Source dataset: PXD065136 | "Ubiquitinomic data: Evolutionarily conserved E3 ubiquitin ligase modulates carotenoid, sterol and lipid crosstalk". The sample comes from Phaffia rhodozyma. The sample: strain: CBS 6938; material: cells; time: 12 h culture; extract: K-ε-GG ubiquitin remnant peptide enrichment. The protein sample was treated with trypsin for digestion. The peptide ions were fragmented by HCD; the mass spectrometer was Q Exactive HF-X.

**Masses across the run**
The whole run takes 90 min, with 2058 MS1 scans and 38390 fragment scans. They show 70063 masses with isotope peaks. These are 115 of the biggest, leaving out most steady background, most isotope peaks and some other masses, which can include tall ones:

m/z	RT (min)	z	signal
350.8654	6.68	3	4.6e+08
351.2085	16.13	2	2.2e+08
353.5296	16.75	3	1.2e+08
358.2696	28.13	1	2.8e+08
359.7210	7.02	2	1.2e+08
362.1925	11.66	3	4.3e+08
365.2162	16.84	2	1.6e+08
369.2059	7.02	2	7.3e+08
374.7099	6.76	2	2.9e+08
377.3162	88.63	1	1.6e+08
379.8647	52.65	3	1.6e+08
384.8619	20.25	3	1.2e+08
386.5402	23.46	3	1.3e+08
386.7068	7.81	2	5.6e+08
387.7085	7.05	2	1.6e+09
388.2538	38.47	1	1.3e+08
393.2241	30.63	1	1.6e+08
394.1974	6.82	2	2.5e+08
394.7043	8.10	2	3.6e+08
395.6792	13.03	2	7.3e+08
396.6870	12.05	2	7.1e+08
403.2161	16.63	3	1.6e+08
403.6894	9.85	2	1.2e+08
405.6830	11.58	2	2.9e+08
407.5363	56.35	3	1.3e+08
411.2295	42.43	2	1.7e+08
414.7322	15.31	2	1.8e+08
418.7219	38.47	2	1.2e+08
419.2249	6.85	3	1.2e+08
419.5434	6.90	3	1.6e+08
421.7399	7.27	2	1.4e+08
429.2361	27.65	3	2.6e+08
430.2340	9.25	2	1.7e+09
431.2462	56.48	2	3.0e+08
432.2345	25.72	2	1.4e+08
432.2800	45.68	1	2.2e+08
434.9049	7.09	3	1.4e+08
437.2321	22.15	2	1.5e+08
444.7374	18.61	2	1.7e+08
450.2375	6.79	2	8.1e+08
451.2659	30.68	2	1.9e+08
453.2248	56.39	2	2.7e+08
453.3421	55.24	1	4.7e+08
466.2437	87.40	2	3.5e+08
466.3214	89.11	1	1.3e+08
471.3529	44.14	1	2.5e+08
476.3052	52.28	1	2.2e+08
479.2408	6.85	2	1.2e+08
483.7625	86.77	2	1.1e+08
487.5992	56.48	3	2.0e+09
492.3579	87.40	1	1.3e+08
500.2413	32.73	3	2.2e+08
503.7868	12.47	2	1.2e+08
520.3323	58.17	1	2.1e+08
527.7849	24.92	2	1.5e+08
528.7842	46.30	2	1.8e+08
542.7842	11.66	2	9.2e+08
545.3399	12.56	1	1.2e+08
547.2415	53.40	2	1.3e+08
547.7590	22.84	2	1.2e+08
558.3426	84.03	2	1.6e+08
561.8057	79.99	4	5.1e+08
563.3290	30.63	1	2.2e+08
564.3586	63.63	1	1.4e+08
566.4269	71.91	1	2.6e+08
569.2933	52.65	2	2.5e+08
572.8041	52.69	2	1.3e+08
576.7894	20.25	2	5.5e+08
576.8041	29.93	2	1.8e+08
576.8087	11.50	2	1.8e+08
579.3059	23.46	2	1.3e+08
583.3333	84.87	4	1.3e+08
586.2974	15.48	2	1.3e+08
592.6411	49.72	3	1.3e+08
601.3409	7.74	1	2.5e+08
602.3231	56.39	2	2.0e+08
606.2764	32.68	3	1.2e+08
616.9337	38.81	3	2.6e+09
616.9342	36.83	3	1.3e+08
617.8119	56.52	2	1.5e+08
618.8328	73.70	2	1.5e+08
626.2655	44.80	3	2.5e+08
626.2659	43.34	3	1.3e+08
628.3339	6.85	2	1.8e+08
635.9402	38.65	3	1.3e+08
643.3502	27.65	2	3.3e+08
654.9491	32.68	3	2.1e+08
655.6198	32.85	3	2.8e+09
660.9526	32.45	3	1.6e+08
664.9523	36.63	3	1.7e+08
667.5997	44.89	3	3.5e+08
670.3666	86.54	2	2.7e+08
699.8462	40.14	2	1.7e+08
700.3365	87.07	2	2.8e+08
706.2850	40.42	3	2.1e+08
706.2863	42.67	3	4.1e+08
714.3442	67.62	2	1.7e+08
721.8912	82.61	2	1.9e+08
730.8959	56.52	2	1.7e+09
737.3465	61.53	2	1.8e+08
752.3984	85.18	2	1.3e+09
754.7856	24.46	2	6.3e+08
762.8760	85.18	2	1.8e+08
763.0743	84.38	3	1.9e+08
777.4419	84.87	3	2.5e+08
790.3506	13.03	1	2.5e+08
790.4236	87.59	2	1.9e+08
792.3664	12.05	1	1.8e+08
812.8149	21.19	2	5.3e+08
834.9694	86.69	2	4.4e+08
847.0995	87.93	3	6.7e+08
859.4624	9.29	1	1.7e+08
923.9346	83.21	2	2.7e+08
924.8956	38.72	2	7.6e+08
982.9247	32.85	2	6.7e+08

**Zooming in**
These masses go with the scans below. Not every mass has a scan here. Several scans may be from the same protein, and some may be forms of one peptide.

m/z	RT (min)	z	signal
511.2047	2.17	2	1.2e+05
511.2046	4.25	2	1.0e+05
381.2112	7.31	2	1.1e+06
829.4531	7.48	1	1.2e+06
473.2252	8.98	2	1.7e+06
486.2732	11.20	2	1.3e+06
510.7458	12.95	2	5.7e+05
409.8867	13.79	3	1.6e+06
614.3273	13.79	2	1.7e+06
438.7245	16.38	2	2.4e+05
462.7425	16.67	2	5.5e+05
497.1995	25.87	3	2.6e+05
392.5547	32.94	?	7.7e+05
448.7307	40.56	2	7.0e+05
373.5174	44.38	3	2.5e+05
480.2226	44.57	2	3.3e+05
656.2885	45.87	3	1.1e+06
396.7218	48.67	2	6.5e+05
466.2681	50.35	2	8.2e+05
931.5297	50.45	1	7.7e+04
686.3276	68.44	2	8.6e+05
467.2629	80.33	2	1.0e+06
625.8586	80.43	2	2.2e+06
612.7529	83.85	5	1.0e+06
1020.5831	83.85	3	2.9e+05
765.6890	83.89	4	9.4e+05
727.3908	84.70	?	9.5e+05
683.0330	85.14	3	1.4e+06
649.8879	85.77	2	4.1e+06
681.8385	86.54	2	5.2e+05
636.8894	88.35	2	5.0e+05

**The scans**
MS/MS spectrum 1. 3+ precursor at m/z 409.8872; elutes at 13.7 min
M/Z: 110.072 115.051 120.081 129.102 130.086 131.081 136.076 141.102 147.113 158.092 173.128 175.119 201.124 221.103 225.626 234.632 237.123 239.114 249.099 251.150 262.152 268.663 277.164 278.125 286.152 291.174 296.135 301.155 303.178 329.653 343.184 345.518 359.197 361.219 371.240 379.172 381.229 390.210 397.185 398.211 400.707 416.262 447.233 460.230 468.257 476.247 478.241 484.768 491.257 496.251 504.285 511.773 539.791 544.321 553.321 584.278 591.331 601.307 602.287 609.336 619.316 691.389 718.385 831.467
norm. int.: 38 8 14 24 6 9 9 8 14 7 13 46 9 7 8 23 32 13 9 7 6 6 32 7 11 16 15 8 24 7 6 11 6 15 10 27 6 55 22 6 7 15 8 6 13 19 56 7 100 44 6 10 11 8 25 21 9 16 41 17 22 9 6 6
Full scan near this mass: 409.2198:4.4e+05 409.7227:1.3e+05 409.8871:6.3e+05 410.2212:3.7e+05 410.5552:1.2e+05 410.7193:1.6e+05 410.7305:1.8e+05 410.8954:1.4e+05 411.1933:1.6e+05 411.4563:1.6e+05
Likeliest peptide: SAHTVLQTSQR - 99%
Source protein: Small ribosomal subunit protein mS23 (A0A0F7SF42, Phaffia rhodozyma)
Assignments:
mz,ion
110.072,H immonium
131.081,a2
158.092,y1-NH3
173.128,int(TV-CO)
175.119,y1
201.124,int(TV)
221.103,int(HT-H2O)
239.114,int(HT)
278.125,b3-H2O
286.152,y2-NH3
296.135,b3
301.155,y5-H2O^2
303.178,y2
379.172,b4-H2O
390.210,y3
397.185,b4
468.257,a5
478.241,b5-H2O
491.257,y4
496.251,b5
591.331,b6-H2O
601.307,y5-H2O
602.287,y5-NH3
609.336,b6
619.316,y5
831.467,y7

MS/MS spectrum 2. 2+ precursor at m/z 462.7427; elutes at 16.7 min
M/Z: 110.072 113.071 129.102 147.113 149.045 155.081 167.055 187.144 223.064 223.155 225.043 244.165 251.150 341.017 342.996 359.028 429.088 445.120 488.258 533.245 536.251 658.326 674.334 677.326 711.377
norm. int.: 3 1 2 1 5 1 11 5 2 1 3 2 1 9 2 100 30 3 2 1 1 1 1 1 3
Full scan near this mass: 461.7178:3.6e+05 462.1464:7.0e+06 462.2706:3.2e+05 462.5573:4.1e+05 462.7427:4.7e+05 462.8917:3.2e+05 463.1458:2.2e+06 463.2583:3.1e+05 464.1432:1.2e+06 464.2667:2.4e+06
Likeliest peptide: HLSVDEPK - 90%
Source protein: Peptide hydrolase (A0A0F7SIQ9, Phaffia rhodozyma)
Assignments:
mz,ion
110.072,H immonium
129.102,y1-H2O
147.113,y1
223.155,a2
244.165,y2
251.150,b2
674.334,y6

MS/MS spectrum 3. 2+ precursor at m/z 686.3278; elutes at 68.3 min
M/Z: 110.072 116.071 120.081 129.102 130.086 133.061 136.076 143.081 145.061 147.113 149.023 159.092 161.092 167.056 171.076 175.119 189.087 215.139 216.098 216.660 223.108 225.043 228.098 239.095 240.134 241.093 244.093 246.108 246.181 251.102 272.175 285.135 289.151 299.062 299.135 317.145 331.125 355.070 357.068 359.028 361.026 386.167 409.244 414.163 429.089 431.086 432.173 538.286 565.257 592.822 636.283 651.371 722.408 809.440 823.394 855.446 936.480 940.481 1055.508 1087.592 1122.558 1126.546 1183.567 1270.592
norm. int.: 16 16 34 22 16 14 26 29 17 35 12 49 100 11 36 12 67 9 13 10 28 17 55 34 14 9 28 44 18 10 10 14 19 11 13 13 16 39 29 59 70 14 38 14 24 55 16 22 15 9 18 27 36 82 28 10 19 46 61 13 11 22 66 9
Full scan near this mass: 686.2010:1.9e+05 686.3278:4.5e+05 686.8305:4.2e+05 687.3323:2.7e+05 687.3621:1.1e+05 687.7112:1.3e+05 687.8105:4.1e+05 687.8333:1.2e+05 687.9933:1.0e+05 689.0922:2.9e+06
Likeliest peptide: TSGADMSALEYVK - 99%
Source protein: Sly1 vesicle trafficking sec1-like protein (A0A0F7SEC2, Phaffia rhodozyma)
Assignments:
mz,ion
129.102,y1-H2O
130.086,y1-NH3
136.076,Y immonium
145.061,int(SG)
147.113,y1
161.092,a2
171.076,b2-H2O
189.087,b2
216.098,int(SGA)
228.098,b3-H2O
244.093,int(GAD)
246.108,b3
246.181,y2
289.151,a4
299.135,b4-H2O
317.145,b4
331.125,int(SGAD)
409.244,y3
414.163,b5-H2O
432.173,b5
538.286,y4
651.371,y5
722.408,y6
809.440,y7
940.481,y8
1055.508,y9
1126.546,y10
1183.567,y11
1270.592,y12

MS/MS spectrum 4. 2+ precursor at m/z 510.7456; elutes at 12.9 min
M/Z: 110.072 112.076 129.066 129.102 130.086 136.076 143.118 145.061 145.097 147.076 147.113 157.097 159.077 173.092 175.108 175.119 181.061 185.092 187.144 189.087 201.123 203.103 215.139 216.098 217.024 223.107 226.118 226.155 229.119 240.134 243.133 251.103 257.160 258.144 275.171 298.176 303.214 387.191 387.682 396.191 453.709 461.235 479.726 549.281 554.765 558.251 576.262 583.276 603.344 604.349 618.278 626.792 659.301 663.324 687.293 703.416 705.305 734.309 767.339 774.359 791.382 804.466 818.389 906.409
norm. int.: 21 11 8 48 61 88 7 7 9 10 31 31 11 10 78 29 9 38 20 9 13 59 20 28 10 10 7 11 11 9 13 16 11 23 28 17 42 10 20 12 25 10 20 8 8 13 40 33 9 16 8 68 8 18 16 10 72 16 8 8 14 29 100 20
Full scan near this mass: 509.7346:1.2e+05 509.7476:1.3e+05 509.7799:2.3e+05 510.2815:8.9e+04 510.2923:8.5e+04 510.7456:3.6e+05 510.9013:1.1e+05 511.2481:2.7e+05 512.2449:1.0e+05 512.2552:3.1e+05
Likeliest peptide: not identified

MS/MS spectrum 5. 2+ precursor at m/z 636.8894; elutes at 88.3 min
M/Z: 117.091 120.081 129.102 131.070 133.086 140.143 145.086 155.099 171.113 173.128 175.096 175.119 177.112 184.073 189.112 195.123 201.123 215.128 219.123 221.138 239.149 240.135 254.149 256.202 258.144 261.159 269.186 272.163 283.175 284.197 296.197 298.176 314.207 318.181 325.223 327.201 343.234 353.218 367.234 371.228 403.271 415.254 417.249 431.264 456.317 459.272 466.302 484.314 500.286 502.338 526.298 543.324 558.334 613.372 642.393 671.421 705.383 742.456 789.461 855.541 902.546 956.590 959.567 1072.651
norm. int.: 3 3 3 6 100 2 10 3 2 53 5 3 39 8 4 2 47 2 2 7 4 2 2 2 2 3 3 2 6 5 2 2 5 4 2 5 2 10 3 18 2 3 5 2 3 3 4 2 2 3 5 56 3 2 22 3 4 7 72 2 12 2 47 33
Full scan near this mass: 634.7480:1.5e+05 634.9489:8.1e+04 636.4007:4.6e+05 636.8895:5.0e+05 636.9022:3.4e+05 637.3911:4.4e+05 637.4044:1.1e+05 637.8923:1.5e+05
Likeliest peptide: TVLGIFVPLTGR - 99%
Source protein: Peptide hydrolase (A0A0F7ST21, Phaffia rhodozyma)
Assignments:
mz,ion
120.081,F immonium
171.113,int(LG)
173.128,a2
175.119,y1
201.123,b2
254.149,int(LTG-H2O)
261.159,int(IF)
272.163,int(LTG)
284.197,int(LGI)
296.197,b3-H2O
314.207,b3
318.181,int(GIF)
343.234,a4
353.218,b4-H2O
371.228,b4
417.249,int(GIFV)
431.264,int(LGIF)
456.317,a5
466.302,b5-H2O
484.314,b5
526.298,y5-NH3
543.324,y5
613.372,b6-H2O
642.393,y6
789.461,y7
902.546,y8
959.567,y9
1072.651,y10

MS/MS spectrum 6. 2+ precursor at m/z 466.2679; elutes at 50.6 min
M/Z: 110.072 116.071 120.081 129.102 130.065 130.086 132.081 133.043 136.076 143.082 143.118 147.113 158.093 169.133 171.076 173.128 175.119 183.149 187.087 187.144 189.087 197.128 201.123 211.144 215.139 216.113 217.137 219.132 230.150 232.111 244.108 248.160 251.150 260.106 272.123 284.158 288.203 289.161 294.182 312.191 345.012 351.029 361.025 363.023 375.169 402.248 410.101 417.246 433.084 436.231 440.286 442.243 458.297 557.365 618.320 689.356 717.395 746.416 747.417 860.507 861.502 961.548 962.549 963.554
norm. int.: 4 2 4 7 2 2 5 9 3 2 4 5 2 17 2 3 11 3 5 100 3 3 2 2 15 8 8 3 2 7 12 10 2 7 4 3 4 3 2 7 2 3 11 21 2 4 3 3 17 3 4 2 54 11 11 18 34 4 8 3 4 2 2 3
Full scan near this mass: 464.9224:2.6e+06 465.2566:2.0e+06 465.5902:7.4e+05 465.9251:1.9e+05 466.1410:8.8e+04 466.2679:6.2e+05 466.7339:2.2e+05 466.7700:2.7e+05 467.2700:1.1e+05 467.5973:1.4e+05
Likeliest peptide: TLC(+57.02)VPLTK - 98%
Source protein: Nuclear pore complex protein Nup85 (A0A0F7SRQ7, Phaffia rhodozyma)
Assignments:
mz,ion
129.102,y1-H2O
130.086,y1-NH3
133.043,C(cam) immonium
147.113,y1
183.149,int(PL-CO)
187.144,a2
197.128,b2-H2O
211.144,int(PL)
215.139,b2
230.150,y2-H2O
232.111,int(C(+57.02)V-CO)
248.160,y2
260.106,int(C(+57.02)V)
294.182,int(PLT-H2O)
312.191,int(PLT)
375.169,b3
440.286,y4-H2O
458.297,y4
557.365,y5
717.395,y6

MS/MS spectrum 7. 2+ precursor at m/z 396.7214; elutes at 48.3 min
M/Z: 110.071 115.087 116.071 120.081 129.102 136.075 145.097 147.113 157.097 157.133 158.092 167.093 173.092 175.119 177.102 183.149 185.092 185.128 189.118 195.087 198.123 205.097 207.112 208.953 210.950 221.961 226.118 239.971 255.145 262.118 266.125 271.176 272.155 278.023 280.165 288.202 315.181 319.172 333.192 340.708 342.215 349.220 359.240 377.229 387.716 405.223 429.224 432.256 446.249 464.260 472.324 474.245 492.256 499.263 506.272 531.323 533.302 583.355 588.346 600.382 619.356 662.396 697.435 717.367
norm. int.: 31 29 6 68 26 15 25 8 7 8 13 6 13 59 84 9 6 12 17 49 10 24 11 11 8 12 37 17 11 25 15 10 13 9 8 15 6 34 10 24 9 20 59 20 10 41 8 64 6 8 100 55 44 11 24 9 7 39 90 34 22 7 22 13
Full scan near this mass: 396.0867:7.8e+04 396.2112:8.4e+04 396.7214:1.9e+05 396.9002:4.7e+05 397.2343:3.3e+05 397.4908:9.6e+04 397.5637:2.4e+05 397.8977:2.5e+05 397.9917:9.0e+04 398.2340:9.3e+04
Likeliest peptide: GFGVLGSR - 98%
Source protein: Sly1 vesicle trafficking sec1-like protein (A0A0F7SEC2, Phaffia rhodozyma)
Assignments:
mz,ion
120.081,F immonium
158.092,y1-NH3
175.119,y1
177.102,a2
205.097,b2
262.118,b3
319.172,y3
387.716,precursor-H2O^2
432.256,y4
531.323,y5
588.346,y6

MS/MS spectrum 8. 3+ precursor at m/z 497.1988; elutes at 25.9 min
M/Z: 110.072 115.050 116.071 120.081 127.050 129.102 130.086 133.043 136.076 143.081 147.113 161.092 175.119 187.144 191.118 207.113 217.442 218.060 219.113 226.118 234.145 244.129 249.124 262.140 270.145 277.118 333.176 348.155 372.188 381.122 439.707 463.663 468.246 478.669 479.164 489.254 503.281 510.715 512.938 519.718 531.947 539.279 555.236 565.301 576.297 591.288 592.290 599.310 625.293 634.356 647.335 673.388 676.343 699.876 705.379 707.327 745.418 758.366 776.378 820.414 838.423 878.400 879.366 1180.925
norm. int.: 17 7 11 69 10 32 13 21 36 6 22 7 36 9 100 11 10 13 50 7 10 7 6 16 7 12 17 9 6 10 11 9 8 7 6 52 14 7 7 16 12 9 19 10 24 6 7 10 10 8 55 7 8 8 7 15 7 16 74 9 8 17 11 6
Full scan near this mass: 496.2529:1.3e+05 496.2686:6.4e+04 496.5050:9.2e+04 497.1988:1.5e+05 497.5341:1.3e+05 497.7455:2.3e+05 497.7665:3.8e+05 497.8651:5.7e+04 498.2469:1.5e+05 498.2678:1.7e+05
Likeliest peptide: C(+57.02)GYAC(+57.02)SDHASFSK - 99%
Source protein: Peptide hydrolase (A0A0F7SIQ9, Phaffia rhodozyma)
Assignments:
mz,ion
110.072,H immonium
120.081,F immonium
129.102,y1-H2O
130.086,y1-NH3
133.043,a1
136.076,Y immonium
147.113,y1
218.060,b2
234.145,y2
270.145,y5^2
381.122,b3
439.707,y8^2
468.246,y4
510.715,y9-H2O^2
519.718,y9^2
539.279,y5
555.236,y10^2
676.343,y6
878.400,y8
Likely co-fragmented peptide: AFEASGVADK [z=2] - b2 219.113, y2 262.140, y3 333.176, b3 348.155, y6 576.297, y7 647.335, y8 776.378

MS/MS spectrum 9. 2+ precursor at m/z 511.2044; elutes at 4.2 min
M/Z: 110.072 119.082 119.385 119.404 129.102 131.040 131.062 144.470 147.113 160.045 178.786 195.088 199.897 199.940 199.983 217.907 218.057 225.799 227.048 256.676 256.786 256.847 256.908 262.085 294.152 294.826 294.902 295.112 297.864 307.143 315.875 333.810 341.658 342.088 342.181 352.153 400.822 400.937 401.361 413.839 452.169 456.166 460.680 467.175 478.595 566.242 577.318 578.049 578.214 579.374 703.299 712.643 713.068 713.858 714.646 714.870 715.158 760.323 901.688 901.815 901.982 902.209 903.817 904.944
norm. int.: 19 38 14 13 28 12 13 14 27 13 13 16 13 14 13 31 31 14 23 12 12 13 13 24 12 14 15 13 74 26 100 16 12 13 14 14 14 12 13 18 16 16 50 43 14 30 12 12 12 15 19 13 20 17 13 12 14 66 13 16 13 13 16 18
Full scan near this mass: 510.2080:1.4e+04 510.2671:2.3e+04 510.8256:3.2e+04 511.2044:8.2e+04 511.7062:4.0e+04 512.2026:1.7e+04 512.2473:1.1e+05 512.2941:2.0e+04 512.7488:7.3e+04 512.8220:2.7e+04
Likeliest peptide: TC(+57.02)GHVC(+57.02)C(+57.02)K - 99%
Source protein: Uncharacterized conserved protein (A0A0F7SQD8, Phaffia rhodozyma)
Assignments:
mz,ion
110.072,H immonium
129.102,y1-H2O
147.113,y1
262.085,b2
307.143,y2
352.153,y5^2
452.169,y7-NH3^2
456.166,b4
460.680,y7^2
467.175,y3
566.242,y4
703.299,y5
760.323,y6

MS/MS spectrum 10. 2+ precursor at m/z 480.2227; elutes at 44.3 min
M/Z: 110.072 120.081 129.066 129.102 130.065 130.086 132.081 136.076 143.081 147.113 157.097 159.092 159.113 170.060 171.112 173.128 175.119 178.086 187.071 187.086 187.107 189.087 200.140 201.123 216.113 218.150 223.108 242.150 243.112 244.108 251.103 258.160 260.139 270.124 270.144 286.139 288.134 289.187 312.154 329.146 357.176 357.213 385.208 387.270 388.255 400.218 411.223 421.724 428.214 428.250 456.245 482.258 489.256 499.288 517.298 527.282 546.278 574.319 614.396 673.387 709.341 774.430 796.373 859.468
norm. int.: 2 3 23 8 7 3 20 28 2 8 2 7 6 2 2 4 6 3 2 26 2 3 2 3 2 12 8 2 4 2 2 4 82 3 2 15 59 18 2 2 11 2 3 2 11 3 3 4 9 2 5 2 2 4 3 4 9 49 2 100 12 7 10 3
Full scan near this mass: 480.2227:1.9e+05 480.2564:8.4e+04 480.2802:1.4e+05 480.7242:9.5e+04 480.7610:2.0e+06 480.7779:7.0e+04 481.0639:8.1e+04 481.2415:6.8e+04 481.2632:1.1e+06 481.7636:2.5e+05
Likeliest peptide: YSYGWQR - 90%
Source protein: Zn2 transporter ZNT1 and related Cd2 /Zn2 transporters (Cation diffusion facilitator superfamily) (A0A0F7SQE3, Phaffia rhodozyma)
Assignments:
mz,ion
136.076,Y immonium
159.092,W immonium
175.119,y1
223.108,a2
251.103,b2
489.256,y3
546.278,y4
709.341,y5
796.373,y6
Likely co-fragmented peptide: TWVGEVAAK [z=2] - y1 147.113, y2 218.150, b2 288.134, y3 289.187, y4 388.255, y5 517.298, y6 574.319, y7 673.387, y8 859.468

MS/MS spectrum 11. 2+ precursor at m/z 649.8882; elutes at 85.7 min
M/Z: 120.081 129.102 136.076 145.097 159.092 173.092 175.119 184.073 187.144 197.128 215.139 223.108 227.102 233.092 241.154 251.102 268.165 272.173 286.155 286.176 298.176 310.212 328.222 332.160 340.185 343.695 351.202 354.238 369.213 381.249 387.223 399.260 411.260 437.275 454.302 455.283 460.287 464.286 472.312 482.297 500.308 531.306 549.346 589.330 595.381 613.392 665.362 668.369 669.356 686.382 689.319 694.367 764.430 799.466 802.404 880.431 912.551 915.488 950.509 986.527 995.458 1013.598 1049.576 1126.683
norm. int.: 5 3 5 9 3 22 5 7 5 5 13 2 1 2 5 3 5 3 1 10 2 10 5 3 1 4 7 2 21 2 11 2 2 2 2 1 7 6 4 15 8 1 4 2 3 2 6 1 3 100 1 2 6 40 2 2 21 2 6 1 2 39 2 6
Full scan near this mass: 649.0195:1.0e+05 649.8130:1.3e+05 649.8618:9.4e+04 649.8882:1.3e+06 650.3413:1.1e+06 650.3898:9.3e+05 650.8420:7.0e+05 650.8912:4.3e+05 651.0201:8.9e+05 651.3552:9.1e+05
Likeliest peptide: TAITLLPELTAR - 99%
Source protein: Sly1 vesicle trafficking sec1-like protein (A0A0F7SEC2, Phaffia rhodozyma)
Assignments:
mz,ion
145.097,a2
173.092,b2
175.119,y1
187.144,int(IT-CO)
197.128,int(IT-H2O)
215.139,int(IT)
227.102,int(PE)
268.165,b3-H2O
286.176,b3
310.212,int(ITL-H2O)
328.222,int(ITL)
340.185,int(LPE)
343.695,y6^2
369.213,b4-H2O
387.223,b4
399.260,int(AITL)
460.287,y4
472.312,a5
482.297,b5-H2O
500.308,b5
589.330,y5
595.381,b6-H2O
613.392,b6
668.369,y6-H2O
669.356,y6-NH3
686.382,y6
799.466,y7
912.551,y8
1013.598,y9
1126.683,y10
Likely co-fragmented peptide: YSVWVGNLSFK [z=2] - b2 251.102, y6 665.362, y7 764.430, y8 950.509, y9 1049.576

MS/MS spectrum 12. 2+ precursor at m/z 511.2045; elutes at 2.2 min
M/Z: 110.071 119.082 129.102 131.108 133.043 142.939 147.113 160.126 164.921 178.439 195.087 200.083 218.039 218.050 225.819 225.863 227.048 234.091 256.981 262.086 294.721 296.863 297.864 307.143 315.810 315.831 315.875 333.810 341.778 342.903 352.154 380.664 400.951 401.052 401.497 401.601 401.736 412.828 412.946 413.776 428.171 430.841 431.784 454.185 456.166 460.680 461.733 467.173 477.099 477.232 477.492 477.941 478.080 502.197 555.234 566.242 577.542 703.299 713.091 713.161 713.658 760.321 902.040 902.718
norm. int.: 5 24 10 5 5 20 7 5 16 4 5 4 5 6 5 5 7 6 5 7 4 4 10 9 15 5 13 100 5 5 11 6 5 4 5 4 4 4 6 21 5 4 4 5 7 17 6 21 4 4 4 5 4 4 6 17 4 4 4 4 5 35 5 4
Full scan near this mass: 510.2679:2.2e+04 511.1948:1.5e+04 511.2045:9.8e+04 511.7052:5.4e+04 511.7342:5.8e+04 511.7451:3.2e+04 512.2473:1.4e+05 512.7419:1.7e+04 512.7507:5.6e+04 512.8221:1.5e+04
The same precursor as scan 9, but 2 min earlier. Recurring here: that scan's y1, y2, y3, y4, y5, y5^2, y6 and y7^2.
Likeliest peptide: TC(+57.02)GHVC(+57.02)C(+57.02)K - 99%
Source protein: Uncharacterized conserved protein (A0A0F7SQD8, Phaffia rhodozyma)
Assignments:
mz,ion
110.071,H immonium
129.102,y1-H2O
133.043,C(cam) immonium
147.113,y1
234.091,a2
262.086,b2
307.143,y2
352.154,y5^2
380.664,y6^2
428.171,a4
454.185,int(C(+57.02)GHV)
456.166,b4
460.680,y7^2
467.173,y3
502.197,precursor-H2O^2
555.234,b5
566.242,y4
703.299,y5
760.321,y6

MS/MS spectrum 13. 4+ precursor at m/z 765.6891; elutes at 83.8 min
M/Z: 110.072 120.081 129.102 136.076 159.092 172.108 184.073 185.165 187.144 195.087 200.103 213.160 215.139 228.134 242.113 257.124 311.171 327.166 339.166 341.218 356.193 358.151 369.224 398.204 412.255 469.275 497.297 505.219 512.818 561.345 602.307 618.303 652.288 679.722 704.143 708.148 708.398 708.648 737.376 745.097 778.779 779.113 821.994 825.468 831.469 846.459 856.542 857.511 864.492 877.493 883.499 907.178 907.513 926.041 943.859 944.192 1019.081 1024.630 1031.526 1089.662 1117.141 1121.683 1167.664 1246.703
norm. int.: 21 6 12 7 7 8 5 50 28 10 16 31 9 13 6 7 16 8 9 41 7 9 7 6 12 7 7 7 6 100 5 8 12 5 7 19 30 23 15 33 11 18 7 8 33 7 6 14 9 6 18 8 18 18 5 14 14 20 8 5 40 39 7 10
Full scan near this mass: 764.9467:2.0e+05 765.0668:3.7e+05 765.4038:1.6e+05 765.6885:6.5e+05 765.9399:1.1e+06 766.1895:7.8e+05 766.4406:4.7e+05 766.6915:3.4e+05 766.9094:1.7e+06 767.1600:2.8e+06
Likeliest peptide: LVQAGVGTTPVWHAALLSHPPAPIRPVFK - 99%
Source protein: Small ribosomal subunit protein mS23 (A0A0F7SF42, Phaffia rhodozyma)
Assignments:
mz,ion
110.072,H immonium
120.081,F immonium
129.102,y1-H2O
159.092,W immonium
172.108,int(QA-CO)
185.165,a2
200.103,int(QA)
213.160,b2
228.134,int(VQ)
257.124,int(QAG)
341.218,b3
356.193,int(VQAG)
412.255,b4
469.275,b5
512.818,y9^2
561.345,y10^2
679.722,y18^3
708.398,b8-H2O
745.097,y20^3
778.779,y21^3
779.113,y21^3 M+1
821.994,y15^2
831.469,y23^3
856.542,y7
857.511,y16^2
864.492,y24^3
883.499,y25^3
907.178,y26^3
907.513,y26^3 M+1
926.041,y17^2
1019.081,y18^2
1024.630,y9
1117.141,y20^2
1121.683,y10
1167.664,y21^2
1246.703,y23^2

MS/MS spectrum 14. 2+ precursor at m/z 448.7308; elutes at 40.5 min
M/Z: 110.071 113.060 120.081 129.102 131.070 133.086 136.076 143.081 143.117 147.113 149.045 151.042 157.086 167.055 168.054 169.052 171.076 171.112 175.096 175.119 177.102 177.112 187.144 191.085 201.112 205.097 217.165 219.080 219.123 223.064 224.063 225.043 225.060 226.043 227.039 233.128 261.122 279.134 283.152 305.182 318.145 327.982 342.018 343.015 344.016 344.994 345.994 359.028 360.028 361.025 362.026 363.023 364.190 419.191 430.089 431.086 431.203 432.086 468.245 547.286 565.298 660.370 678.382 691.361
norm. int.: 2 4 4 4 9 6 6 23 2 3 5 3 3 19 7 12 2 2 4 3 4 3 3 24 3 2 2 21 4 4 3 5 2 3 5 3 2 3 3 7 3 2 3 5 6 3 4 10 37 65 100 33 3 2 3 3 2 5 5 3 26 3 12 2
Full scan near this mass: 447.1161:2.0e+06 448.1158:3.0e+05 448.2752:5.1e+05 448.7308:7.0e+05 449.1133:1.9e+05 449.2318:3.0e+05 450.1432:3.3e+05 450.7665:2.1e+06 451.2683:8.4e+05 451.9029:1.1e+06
Likeliest peptide: SMLPYGTK - 99%
Source protein: Uncharacterized conserved protein (A0A0F7SQD8, Phaffia rhodozyma)
Assignments:
mz,ion
129.102,y1-H2O
136.076,Y immonium
147.113,y1
191.085,a2
219.080,b2
283.152,y5^2
305.182,y3
468.245,y4
547.286,y5-H2O
565.298,y5
660.370,y6-H2O
678.382,y6

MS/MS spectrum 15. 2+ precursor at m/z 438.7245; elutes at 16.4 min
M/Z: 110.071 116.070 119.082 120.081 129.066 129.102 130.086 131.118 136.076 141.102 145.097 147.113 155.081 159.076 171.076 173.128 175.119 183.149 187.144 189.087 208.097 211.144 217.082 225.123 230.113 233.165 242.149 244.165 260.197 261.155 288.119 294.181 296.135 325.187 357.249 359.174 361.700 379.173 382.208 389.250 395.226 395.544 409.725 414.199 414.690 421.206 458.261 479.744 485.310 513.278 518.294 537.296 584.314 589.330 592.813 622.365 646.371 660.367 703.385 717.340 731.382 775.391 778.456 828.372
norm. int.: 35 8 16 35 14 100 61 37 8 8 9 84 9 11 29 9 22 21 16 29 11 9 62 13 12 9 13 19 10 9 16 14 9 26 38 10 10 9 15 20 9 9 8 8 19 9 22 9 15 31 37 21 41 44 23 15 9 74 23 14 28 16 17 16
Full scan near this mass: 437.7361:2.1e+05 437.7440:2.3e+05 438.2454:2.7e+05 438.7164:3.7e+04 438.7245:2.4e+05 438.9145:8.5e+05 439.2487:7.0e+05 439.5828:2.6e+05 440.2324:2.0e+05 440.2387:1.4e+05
Likeliest peptide: TDAAEITR - 99%
Source protein: Sly1 vesicle trafficking sec1-like protein (A0A0F7SEC2, Phaffia rhodozyma)
Assignments:
mz,ion
175.119,y1
189.087,a2
217.082,b2
288.119,b3
389.250,y3
518.294,y4
589.330,y5
660.367,y6
775.391,y7
Likely co-fragmented peptide: LQGTHGVHGAPLK [z=3] - y1 147.113, b2 242.149, y2 260.197, y3 357.249, y5 485.310, y6 622.365, y8 778.456

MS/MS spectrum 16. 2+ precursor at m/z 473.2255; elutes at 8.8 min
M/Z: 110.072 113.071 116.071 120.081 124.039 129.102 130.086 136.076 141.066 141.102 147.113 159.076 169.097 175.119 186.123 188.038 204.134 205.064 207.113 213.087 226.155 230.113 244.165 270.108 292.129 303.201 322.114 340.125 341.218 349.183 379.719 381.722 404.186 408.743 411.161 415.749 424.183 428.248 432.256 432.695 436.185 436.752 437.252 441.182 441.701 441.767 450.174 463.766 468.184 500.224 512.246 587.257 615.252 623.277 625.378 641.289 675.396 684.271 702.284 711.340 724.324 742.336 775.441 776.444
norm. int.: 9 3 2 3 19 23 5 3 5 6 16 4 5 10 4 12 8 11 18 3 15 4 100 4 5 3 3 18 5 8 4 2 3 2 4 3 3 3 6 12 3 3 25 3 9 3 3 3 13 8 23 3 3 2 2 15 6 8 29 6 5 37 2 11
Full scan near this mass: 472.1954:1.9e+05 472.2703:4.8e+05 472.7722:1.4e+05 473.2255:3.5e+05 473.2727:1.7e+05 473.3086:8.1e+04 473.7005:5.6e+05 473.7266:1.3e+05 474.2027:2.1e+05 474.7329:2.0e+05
Likeliest peptide: SFGAHSDPK - 99%
Source protein: Small ribosomal subunit protein mS23 (A0A0F7SF42, Phaffia rhodozyma)
Assignments:
mz,ion
110.072,H immonium
120.081,F immonium
129.102,y1-H2O
130.086,y1-NH3
147.113,y1
207.113,a2
226.155,y2-H2O
244.165,y2
292.129,b3
322.114,int(HSD-H2O)
340.125,int(HSD)
411.161,int(AHSD)
500.224,b5
587.257,b6
684.271,b7-H2O
702.284,b7
711.340,y7
Likely co-fragmented peptide: GM(+15.99)TEYSSR [z=2] - y1 175.119, b2 205.064, y3 349.183, y4 512.246, y5 641.289, y6 742.336

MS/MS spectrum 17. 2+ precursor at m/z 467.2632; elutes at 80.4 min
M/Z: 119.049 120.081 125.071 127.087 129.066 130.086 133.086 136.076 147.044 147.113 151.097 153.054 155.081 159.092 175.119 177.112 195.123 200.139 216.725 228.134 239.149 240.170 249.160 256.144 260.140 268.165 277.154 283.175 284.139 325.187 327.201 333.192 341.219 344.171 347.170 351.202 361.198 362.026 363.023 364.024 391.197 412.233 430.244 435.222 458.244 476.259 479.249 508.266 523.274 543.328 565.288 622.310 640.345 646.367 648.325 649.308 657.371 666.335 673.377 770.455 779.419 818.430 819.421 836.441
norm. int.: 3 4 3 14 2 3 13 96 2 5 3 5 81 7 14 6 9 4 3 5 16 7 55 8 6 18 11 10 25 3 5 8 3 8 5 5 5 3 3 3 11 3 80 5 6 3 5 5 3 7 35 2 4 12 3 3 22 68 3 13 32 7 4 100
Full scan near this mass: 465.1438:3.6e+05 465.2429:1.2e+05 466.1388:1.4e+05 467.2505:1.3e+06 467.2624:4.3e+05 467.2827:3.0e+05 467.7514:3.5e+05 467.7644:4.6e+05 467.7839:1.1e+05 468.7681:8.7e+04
Likeliest peptide: YLNIPWK - 99%
Source protein: Peptide hydrolase (A0A0F7SIQ9, Phaffia rhodozyma)
Assignments:
mz,ion
130.086,y1-NH3
136.076,Y immonium
147.113,y1
159.092,W immonium
249.160,a2
277.154,b2
325.187,int(NIP)
333.192,y2
341.219,int(LNI)
391.197,b3
412.233,y3-H2O
430.244,y3
543.328,y4
640.345,y5-NH3
657.371,y5
770.455,y6

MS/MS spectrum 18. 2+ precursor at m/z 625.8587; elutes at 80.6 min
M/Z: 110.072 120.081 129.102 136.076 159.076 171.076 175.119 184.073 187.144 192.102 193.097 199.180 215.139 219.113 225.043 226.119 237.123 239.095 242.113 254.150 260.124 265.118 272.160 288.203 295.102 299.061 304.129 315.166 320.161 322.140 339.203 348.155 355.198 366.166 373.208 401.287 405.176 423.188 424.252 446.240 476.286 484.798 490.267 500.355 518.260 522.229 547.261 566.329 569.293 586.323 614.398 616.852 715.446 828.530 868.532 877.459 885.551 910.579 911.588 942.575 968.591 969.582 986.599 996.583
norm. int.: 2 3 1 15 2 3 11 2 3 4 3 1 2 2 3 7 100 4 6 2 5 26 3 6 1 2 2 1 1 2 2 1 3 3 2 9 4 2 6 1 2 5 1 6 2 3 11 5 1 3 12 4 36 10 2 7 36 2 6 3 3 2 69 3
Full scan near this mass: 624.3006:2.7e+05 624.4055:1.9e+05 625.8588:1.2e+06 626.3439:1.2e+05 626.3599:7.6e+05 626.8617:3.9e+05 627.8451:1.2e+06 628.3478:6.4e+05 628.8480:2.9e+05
Likeliest peptide: TYTGLTNVILR - 99%
Source protein: Peptide hydrolase (A0A0F7ST21, Phaffia rhodozyma)
Assignments:
mz,ion
136.076,Y immonium
159.076,int(TG)
175.119,y1
187.144,int(LT-CO)
215.139,int(LT)
237.123,a2
254.150,int(TGL-H2O)
265.118,b2
272.160,int(TGL)
288.203,y2
304.129,int(YTG-H2O)
315.166,int(TNV)
322.140,int(YTG)
348.155,b3-H2O
366.166,b3
373.208,int(TGLT)
401.287,y3
405.176,b4-H2O
423.188,b4
484.798,y9-H2O^2
500.355,y4
518.260,b5-H2O
566.329,y10-H2O^2
614.398,y5
616.852,precursor-H2O^2
715.446,y6
828.530,y7
868.532,y8-NH3
885.551,y8
968.591,y9-H2O
986.599,y9

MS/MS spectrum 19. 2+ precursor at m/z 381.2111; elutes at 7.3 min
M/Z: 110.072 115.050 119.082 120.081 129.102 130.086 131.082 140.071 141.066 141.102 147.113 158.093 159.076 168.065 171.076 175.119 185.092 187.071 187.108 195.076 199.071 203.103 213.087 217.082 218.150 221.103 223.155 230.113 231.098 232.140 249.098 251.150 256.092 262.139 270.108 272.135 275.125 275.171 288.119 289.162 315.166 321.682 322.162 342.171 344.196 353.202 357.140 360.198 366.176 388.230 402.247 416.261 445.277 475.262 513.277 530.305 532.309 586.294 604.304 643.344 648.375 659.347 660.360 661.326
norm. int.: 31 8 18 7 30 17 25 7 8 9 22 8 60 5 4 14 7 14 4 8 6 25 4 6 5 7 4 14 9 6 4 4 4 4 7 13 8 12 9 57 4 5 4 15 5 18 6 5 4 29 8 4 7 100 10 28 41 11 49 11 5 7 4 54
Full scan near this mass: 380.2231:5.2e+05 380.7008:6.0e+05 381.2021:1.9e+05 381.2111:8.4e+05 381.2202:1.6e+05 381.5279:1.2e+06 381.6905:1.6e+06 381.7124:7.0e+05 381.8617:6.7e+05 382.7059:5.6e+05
Likeliest peptide: TQSGLGAK - 99%
Source protein: Uncharacterized conserved protein (A0A0F7SQD8, Phaffia rhodozyma)
Assignments:
mz,ion
129.102,y1-H2O
130.086,y1-NH3
147.113,y1
213.087,b2-NH3
218.150,y2
230.113,b2
275.171,y3
321.682,y7-H2O^2
357.140,b4-NH3
445.277,y5
532.309,y6
643.344,y7-NH3
Likely co-fragmented peptide: TGESVGGR [z=2] - b2 159.076, y1 175.119, y2 232.140, b3 288.119, y3 289.162, y4 388.230, y5 475.262, y6 604.304, y7 661.326

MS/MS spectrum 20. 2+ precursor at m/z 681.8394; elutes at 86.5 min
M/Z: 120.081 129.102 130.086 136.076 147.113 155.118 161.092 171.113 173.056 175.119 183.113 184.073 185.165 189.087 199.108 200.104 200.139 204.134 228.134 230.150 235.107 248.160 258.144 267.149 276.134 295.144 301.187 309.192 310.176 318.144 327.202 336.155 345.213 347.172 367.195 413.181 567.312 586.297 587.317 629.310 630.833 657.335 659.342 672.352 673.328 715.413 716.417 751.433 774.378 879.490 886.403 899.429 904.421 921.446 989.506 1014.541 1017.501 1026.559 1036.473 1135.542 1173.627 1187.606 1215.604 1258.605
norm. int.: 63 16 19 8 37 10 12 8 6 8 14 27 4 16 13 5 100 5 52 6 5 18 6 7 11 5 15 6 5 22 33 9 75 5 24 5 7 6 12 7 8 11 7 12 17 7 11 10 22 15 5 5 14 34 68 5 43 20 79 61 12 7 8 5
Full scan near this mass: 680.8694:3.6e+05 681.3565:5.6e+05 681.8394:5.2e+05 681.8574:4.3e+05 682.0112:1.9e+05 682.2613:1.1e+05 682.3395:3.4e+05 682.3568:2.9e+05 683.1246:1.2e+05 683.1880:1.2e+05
Likeliest peptide: NLVDFTSFYTR - 99%
Source protein: Peptide hydrolase (A0A0F7SIQ9, Phaffia rhodozyma)
Assignments:
mz,ion
120.081,F immonium
136.076,Y immonium
161.092,int(TS-CO)
175.119,y1
189.087,int(TS)
200.139,a2
228.134,b2
235.107,int(SF)
309.192,b3-H2O
310.176,b3-NH3
318.144,int(FTS-H2O)
327.202,b3
336.155,int(FTS)
586.297,y4
673.328,y5
774.378,y6
904.421,y7-NH3
921.446,y7
1036.473,y8
1135.542,y9

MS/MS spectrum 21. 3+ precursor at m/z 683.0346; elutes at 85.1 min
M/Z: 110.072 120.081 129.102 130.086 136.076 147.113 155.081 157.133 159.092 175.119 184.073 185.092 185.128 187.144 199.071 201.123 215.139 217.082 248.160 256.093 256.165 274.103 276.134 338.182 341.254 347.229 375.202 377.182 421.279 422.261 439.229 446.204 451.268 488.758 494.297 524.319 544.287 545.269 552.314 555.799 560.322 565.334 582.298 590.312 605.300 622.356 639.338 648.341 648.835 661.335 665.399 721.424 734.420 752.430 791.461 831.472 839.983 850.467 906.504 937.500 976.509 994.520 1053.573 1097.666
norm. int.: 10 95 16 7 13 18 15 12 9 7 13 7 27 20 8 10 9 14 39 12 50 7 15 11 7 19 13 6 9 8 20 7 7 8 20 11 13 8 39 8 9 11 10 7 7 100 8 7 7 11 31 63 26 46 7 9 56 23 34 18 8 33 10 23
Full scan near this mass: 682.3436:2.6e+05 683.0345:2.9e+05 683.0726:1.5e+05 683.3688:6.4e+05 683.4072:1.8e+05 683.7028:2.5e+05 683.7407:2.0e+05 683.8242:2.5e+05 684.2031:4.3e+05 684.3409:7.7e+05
Likeliest peptide: TLSHILSPGFGSEVGAFVTK - 99%
Source protein: Nuclear pore complex protein Nup85 (A0A0F7SRQ7, Phaffia rhodozyma)
Assignments:
mz,ion
110.072,H immonium
120.081,F immonium
129.102,y1-H2O
130.086,y1-NH3
147.113,y1
155.081,int(PG)
185.092,int(SP)
187.144,a2
199.071,int(SE-H2O)
201.123,int(LS)
215.139,b2
217.082,int(SE)
248.160,y2
256.093,int(GSE-H2O)
274.103,int(GSE)
276.134,int(GAF)
338.182,int(LSH)
347.229,y3
375.202,int(VGAF)
439.229,b4
446.204,int(PGFGS)
451.268,int(LSHI)
488.758,y10-H2O^2
494.297,y4
524.319,a5
552.314,b5
555.799,b11^2
565.334,y5
590.312,b12-H2O^2
622.356,y6
648.341,y13^2
665.399,b6
721.424,y7
734.420,b7-H2O
752.430,b7
831.472,b8-H2O
850.467,y8
906.504,b9
937.500,y9
976.509,y10-H2O
994.520,y10
1053.573,b10

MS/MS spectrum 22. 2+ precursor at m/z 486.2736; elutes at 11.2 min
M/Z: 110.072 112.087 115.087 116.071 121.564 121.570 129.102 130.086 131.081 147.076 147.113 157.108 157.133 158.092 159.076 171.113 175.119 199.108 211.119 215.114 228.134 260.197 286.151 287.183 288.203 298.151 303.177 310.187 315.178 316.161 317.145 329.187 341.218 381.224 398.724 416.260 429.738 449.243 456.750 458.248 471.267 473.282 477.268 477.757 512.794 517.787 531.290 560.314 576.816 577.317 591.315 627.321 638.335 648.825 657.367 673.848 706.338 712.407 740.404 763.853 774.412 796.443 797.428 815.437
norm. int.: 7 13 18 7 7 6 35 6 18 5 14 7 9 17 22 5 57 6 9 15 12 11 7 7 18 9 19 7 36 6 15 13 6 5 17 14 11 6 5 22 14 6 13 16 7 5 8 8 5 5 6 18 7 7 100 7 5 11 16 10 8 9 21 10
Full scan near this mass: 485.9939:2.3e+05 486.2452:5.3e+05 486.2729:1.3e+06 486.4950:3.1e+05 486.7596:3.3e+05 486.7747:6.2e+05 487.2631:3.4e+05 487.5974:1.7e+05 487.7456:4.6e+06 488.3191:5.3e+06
Likeliest peptide: SARPSAGLGR - 99%
Source protein: Sly1 vesicle trafficking sec1-like protein (A0A0F7SEC2, Phaffia rhodozyma)
Assignments:
mz,ion
112.087,R-NH3 immonium
131.081,a2
157.108,y1-H2O
158.092,y1-NH3
159.076,b2
171.113,int(GL)
175.119,y1
215.114,y2-NH3
228.134,int(GLG)
287.183,a3
298.151,b3-NH3
315.178,b3
329.187,y7^2
398.724,y8-NH3^2
473.282,y5
477.268,precursor-H2O^2
477.757,precursor-NH3^2
560.314,y6
627.321,b7
657.367,y7
712.407,a8
740.404,b8
796.443,y8-NH3
797.428,b9

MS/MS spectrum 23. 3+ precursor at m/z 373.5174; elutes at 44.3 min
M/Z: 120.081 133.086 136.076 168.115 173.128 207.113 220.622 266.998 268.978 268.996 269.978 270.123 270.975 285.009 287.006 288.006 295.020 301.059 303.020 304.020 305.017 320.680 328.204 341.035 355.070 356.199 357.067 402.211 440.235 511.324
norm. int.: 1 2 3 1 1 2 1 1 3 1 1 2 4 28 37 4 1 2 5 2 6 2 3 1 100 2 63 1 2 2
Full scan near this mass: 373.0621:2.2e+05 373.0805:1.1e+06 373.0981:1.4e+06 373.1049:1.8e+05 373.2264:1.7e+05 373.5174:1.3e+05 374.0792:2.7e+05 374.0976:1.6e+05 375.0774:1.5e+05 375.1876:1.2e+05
Likeliest peptide: EWYSLHQR - 90%
Source protein: Small ribosomal subunit protein mS23 (A0A0F7SF42, Phaffia rhodozyma)
Assignments:
mz,ion
136.076,Y immonium
220.622,y3^2
320.680,y5^2
402.211,y6^2
440.235,y3

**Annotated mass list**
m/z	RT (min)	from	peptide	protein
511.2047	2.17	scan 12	TC(+57.02)GHVC(+57.02)C(+57.02)K	Uncharacterized conserved protein (A0A0F7SQD8)
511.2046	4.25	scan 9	TC(+57.02)GHVC(+57.02)C(+57.02)K	Uncharacterized conserved protein (A0A0F7SQD8)
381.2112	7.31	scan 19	TQSGLGAK	Uncharacterized conserved protein (A0A0F7SQD8)
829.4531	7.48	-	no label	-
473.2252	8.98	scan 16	SFGAHSDPK	Small ribosomal subunit protein mS23 (A0A0F7SF42)
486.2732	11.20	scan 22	SARPSAGLGR	Sly1 vesicle trafficking sec1-like protein (A0A0F7SEC2)
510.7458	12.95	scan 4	no label	-
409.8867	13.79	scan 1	SAHTVLQTSQR	Small ribosomal subunit protein mS23 (A0A0F7SF42)
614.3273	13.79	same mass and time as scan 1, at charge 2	SAHTVLQTSQR	Small ribosomal subunit protein mS23 (A0A0F7SF42)
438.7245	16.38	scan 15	TDAAEITR	Sly1 vesicle trafficking sec1-like protein (A0A0F7SEC2)
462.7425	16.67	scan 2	HLSVDEPK	Peptide hydrolase (A0A0F7SIQ9)
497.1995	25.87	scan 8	C(+57.02)GYAC(+57.02)SDHASFSK	Peptide hydrolase (A0A0F7SIQ9)
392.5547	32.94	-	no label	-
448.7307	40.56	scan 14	SMLPYGTK	Uncharacterized conserved protein (A0A0F7SQD8)
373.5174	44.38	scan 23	EWYSLHQR	Small ribosomal subunit protein mS23 (A0A0F7SF42)
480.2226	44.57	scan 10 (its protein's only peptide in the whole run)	YSYGWQR	Zn2 transporter ZNT1 and related Cd2 /Zn2 transporters (Cation diffusion facilitator superfamily) (A0A0F7SQE3) (rests on one peptide)
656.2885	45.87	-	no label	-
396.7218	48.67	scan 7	GFGVLGSR	Sly1 vesicle trafficking sec1-like protein (A0A0F7SEC2)
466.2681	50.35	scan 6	TLC(+57.02)VPLTK	Nuclear pore complex protein Nup85 (A0A0F7SRQ7)
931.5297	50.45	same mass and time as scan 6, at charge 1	TLC(+57.02)VPLTK	Nuclear pore complex protein Nup85 (A0A0F7SRQ7)
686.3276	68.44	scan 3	TSGADMSALEYVK	Sly1 vesicle trafficking sec1-like protein (A0A0F7SEC2)
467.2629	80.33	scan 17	YLNIPWK	Peptide hydrolase (A0A0F7SIQ9)
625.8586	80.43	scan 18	TYTGLTNVILR	Peptide hydrolase (A0A0F7ST21)
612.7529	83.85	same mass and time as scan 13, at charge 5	LVQAGVGTTPVWHAALLSHPPAPIRPVFK	Small ribosomal subunit protein mS23 (A0A0F7SF42)
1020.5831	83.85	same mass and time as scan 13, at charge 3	LVQAGVGTTPVWHAALLSHPPAPIRPVFK	Small ribosomal subunit protein mS23 (A0A0F7SF42)
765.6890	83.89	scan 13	LVQAGVGTTPVWHAALLSHPPAPIRPVFK	Small ribosomal subunit protein mS23 (A0A0F7SF42)
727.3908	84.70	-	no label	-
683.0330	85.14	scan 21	TLSHILSPGFGSEVGAFVTK	Nuclear pore complex protein Nup85 (A0A0F7SRQ7)
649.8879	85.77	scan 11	TAITLLPELTAR	Sly1 vesicle trafficking sec1-like protein (A0A0F7SEC2)
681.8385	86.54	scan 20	NLVDFTSFYTR	Peptide hydrolase (A0A0F7SIQ9)
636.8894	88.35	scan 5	TVLGIFVPLTGR	Peptide hydrolase (A0A0F7ST21)

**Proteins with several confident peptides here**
- Scans 1, 13, 16 and 23: 4 peptides of Small ribosomal subunit protein mS23 (A0A0F7SF42, Phaffia rhodozyma). These scans cover residues 5-44, 91-98 and 153-161 of its 265 residues.
- Scans 2, 8, 17 and 20: 4 peptides of Peptide hydrolase (A0A0F7SIQ9, Phaffia rhodozyma). These scans cover residues 133-140, 142-152, 335-341 and 345-357 of its 410 residues.
- Scans 3, 7, 11, 15 and 22: 5 peptides of Sly1 vesicle trafficking sec1-like protein (A0A0F7SEC2, Phaffia rhodozyma). These scans cover residues 372-379, 403-414, 502-514, 543-550 and 616-625 of its 711 residues.
- Scans 5 and 18: 2 peptides of Peptide hydrolase (A0A0F7ST21, Phaffia rhodozyma). These scans cover residues 127-137 and 559-570 of its 866 residues.
- Scans 6 and 21: 2 peptides of Nuclear pore complex protein Nup85 (A0A0F7SRQ7, Phaffia rhodozyma). These scans cover residues 25-44 and 288-295 of its 775 residues.
- Scans 9, 12, 14 and 19: 3 peptides of Uncharacterized conserved protein (A0A0F7SQD8, Phaffia rhodozyma). These scans cover residues 20-27, 113-120 and 266-273 of its 324 residues.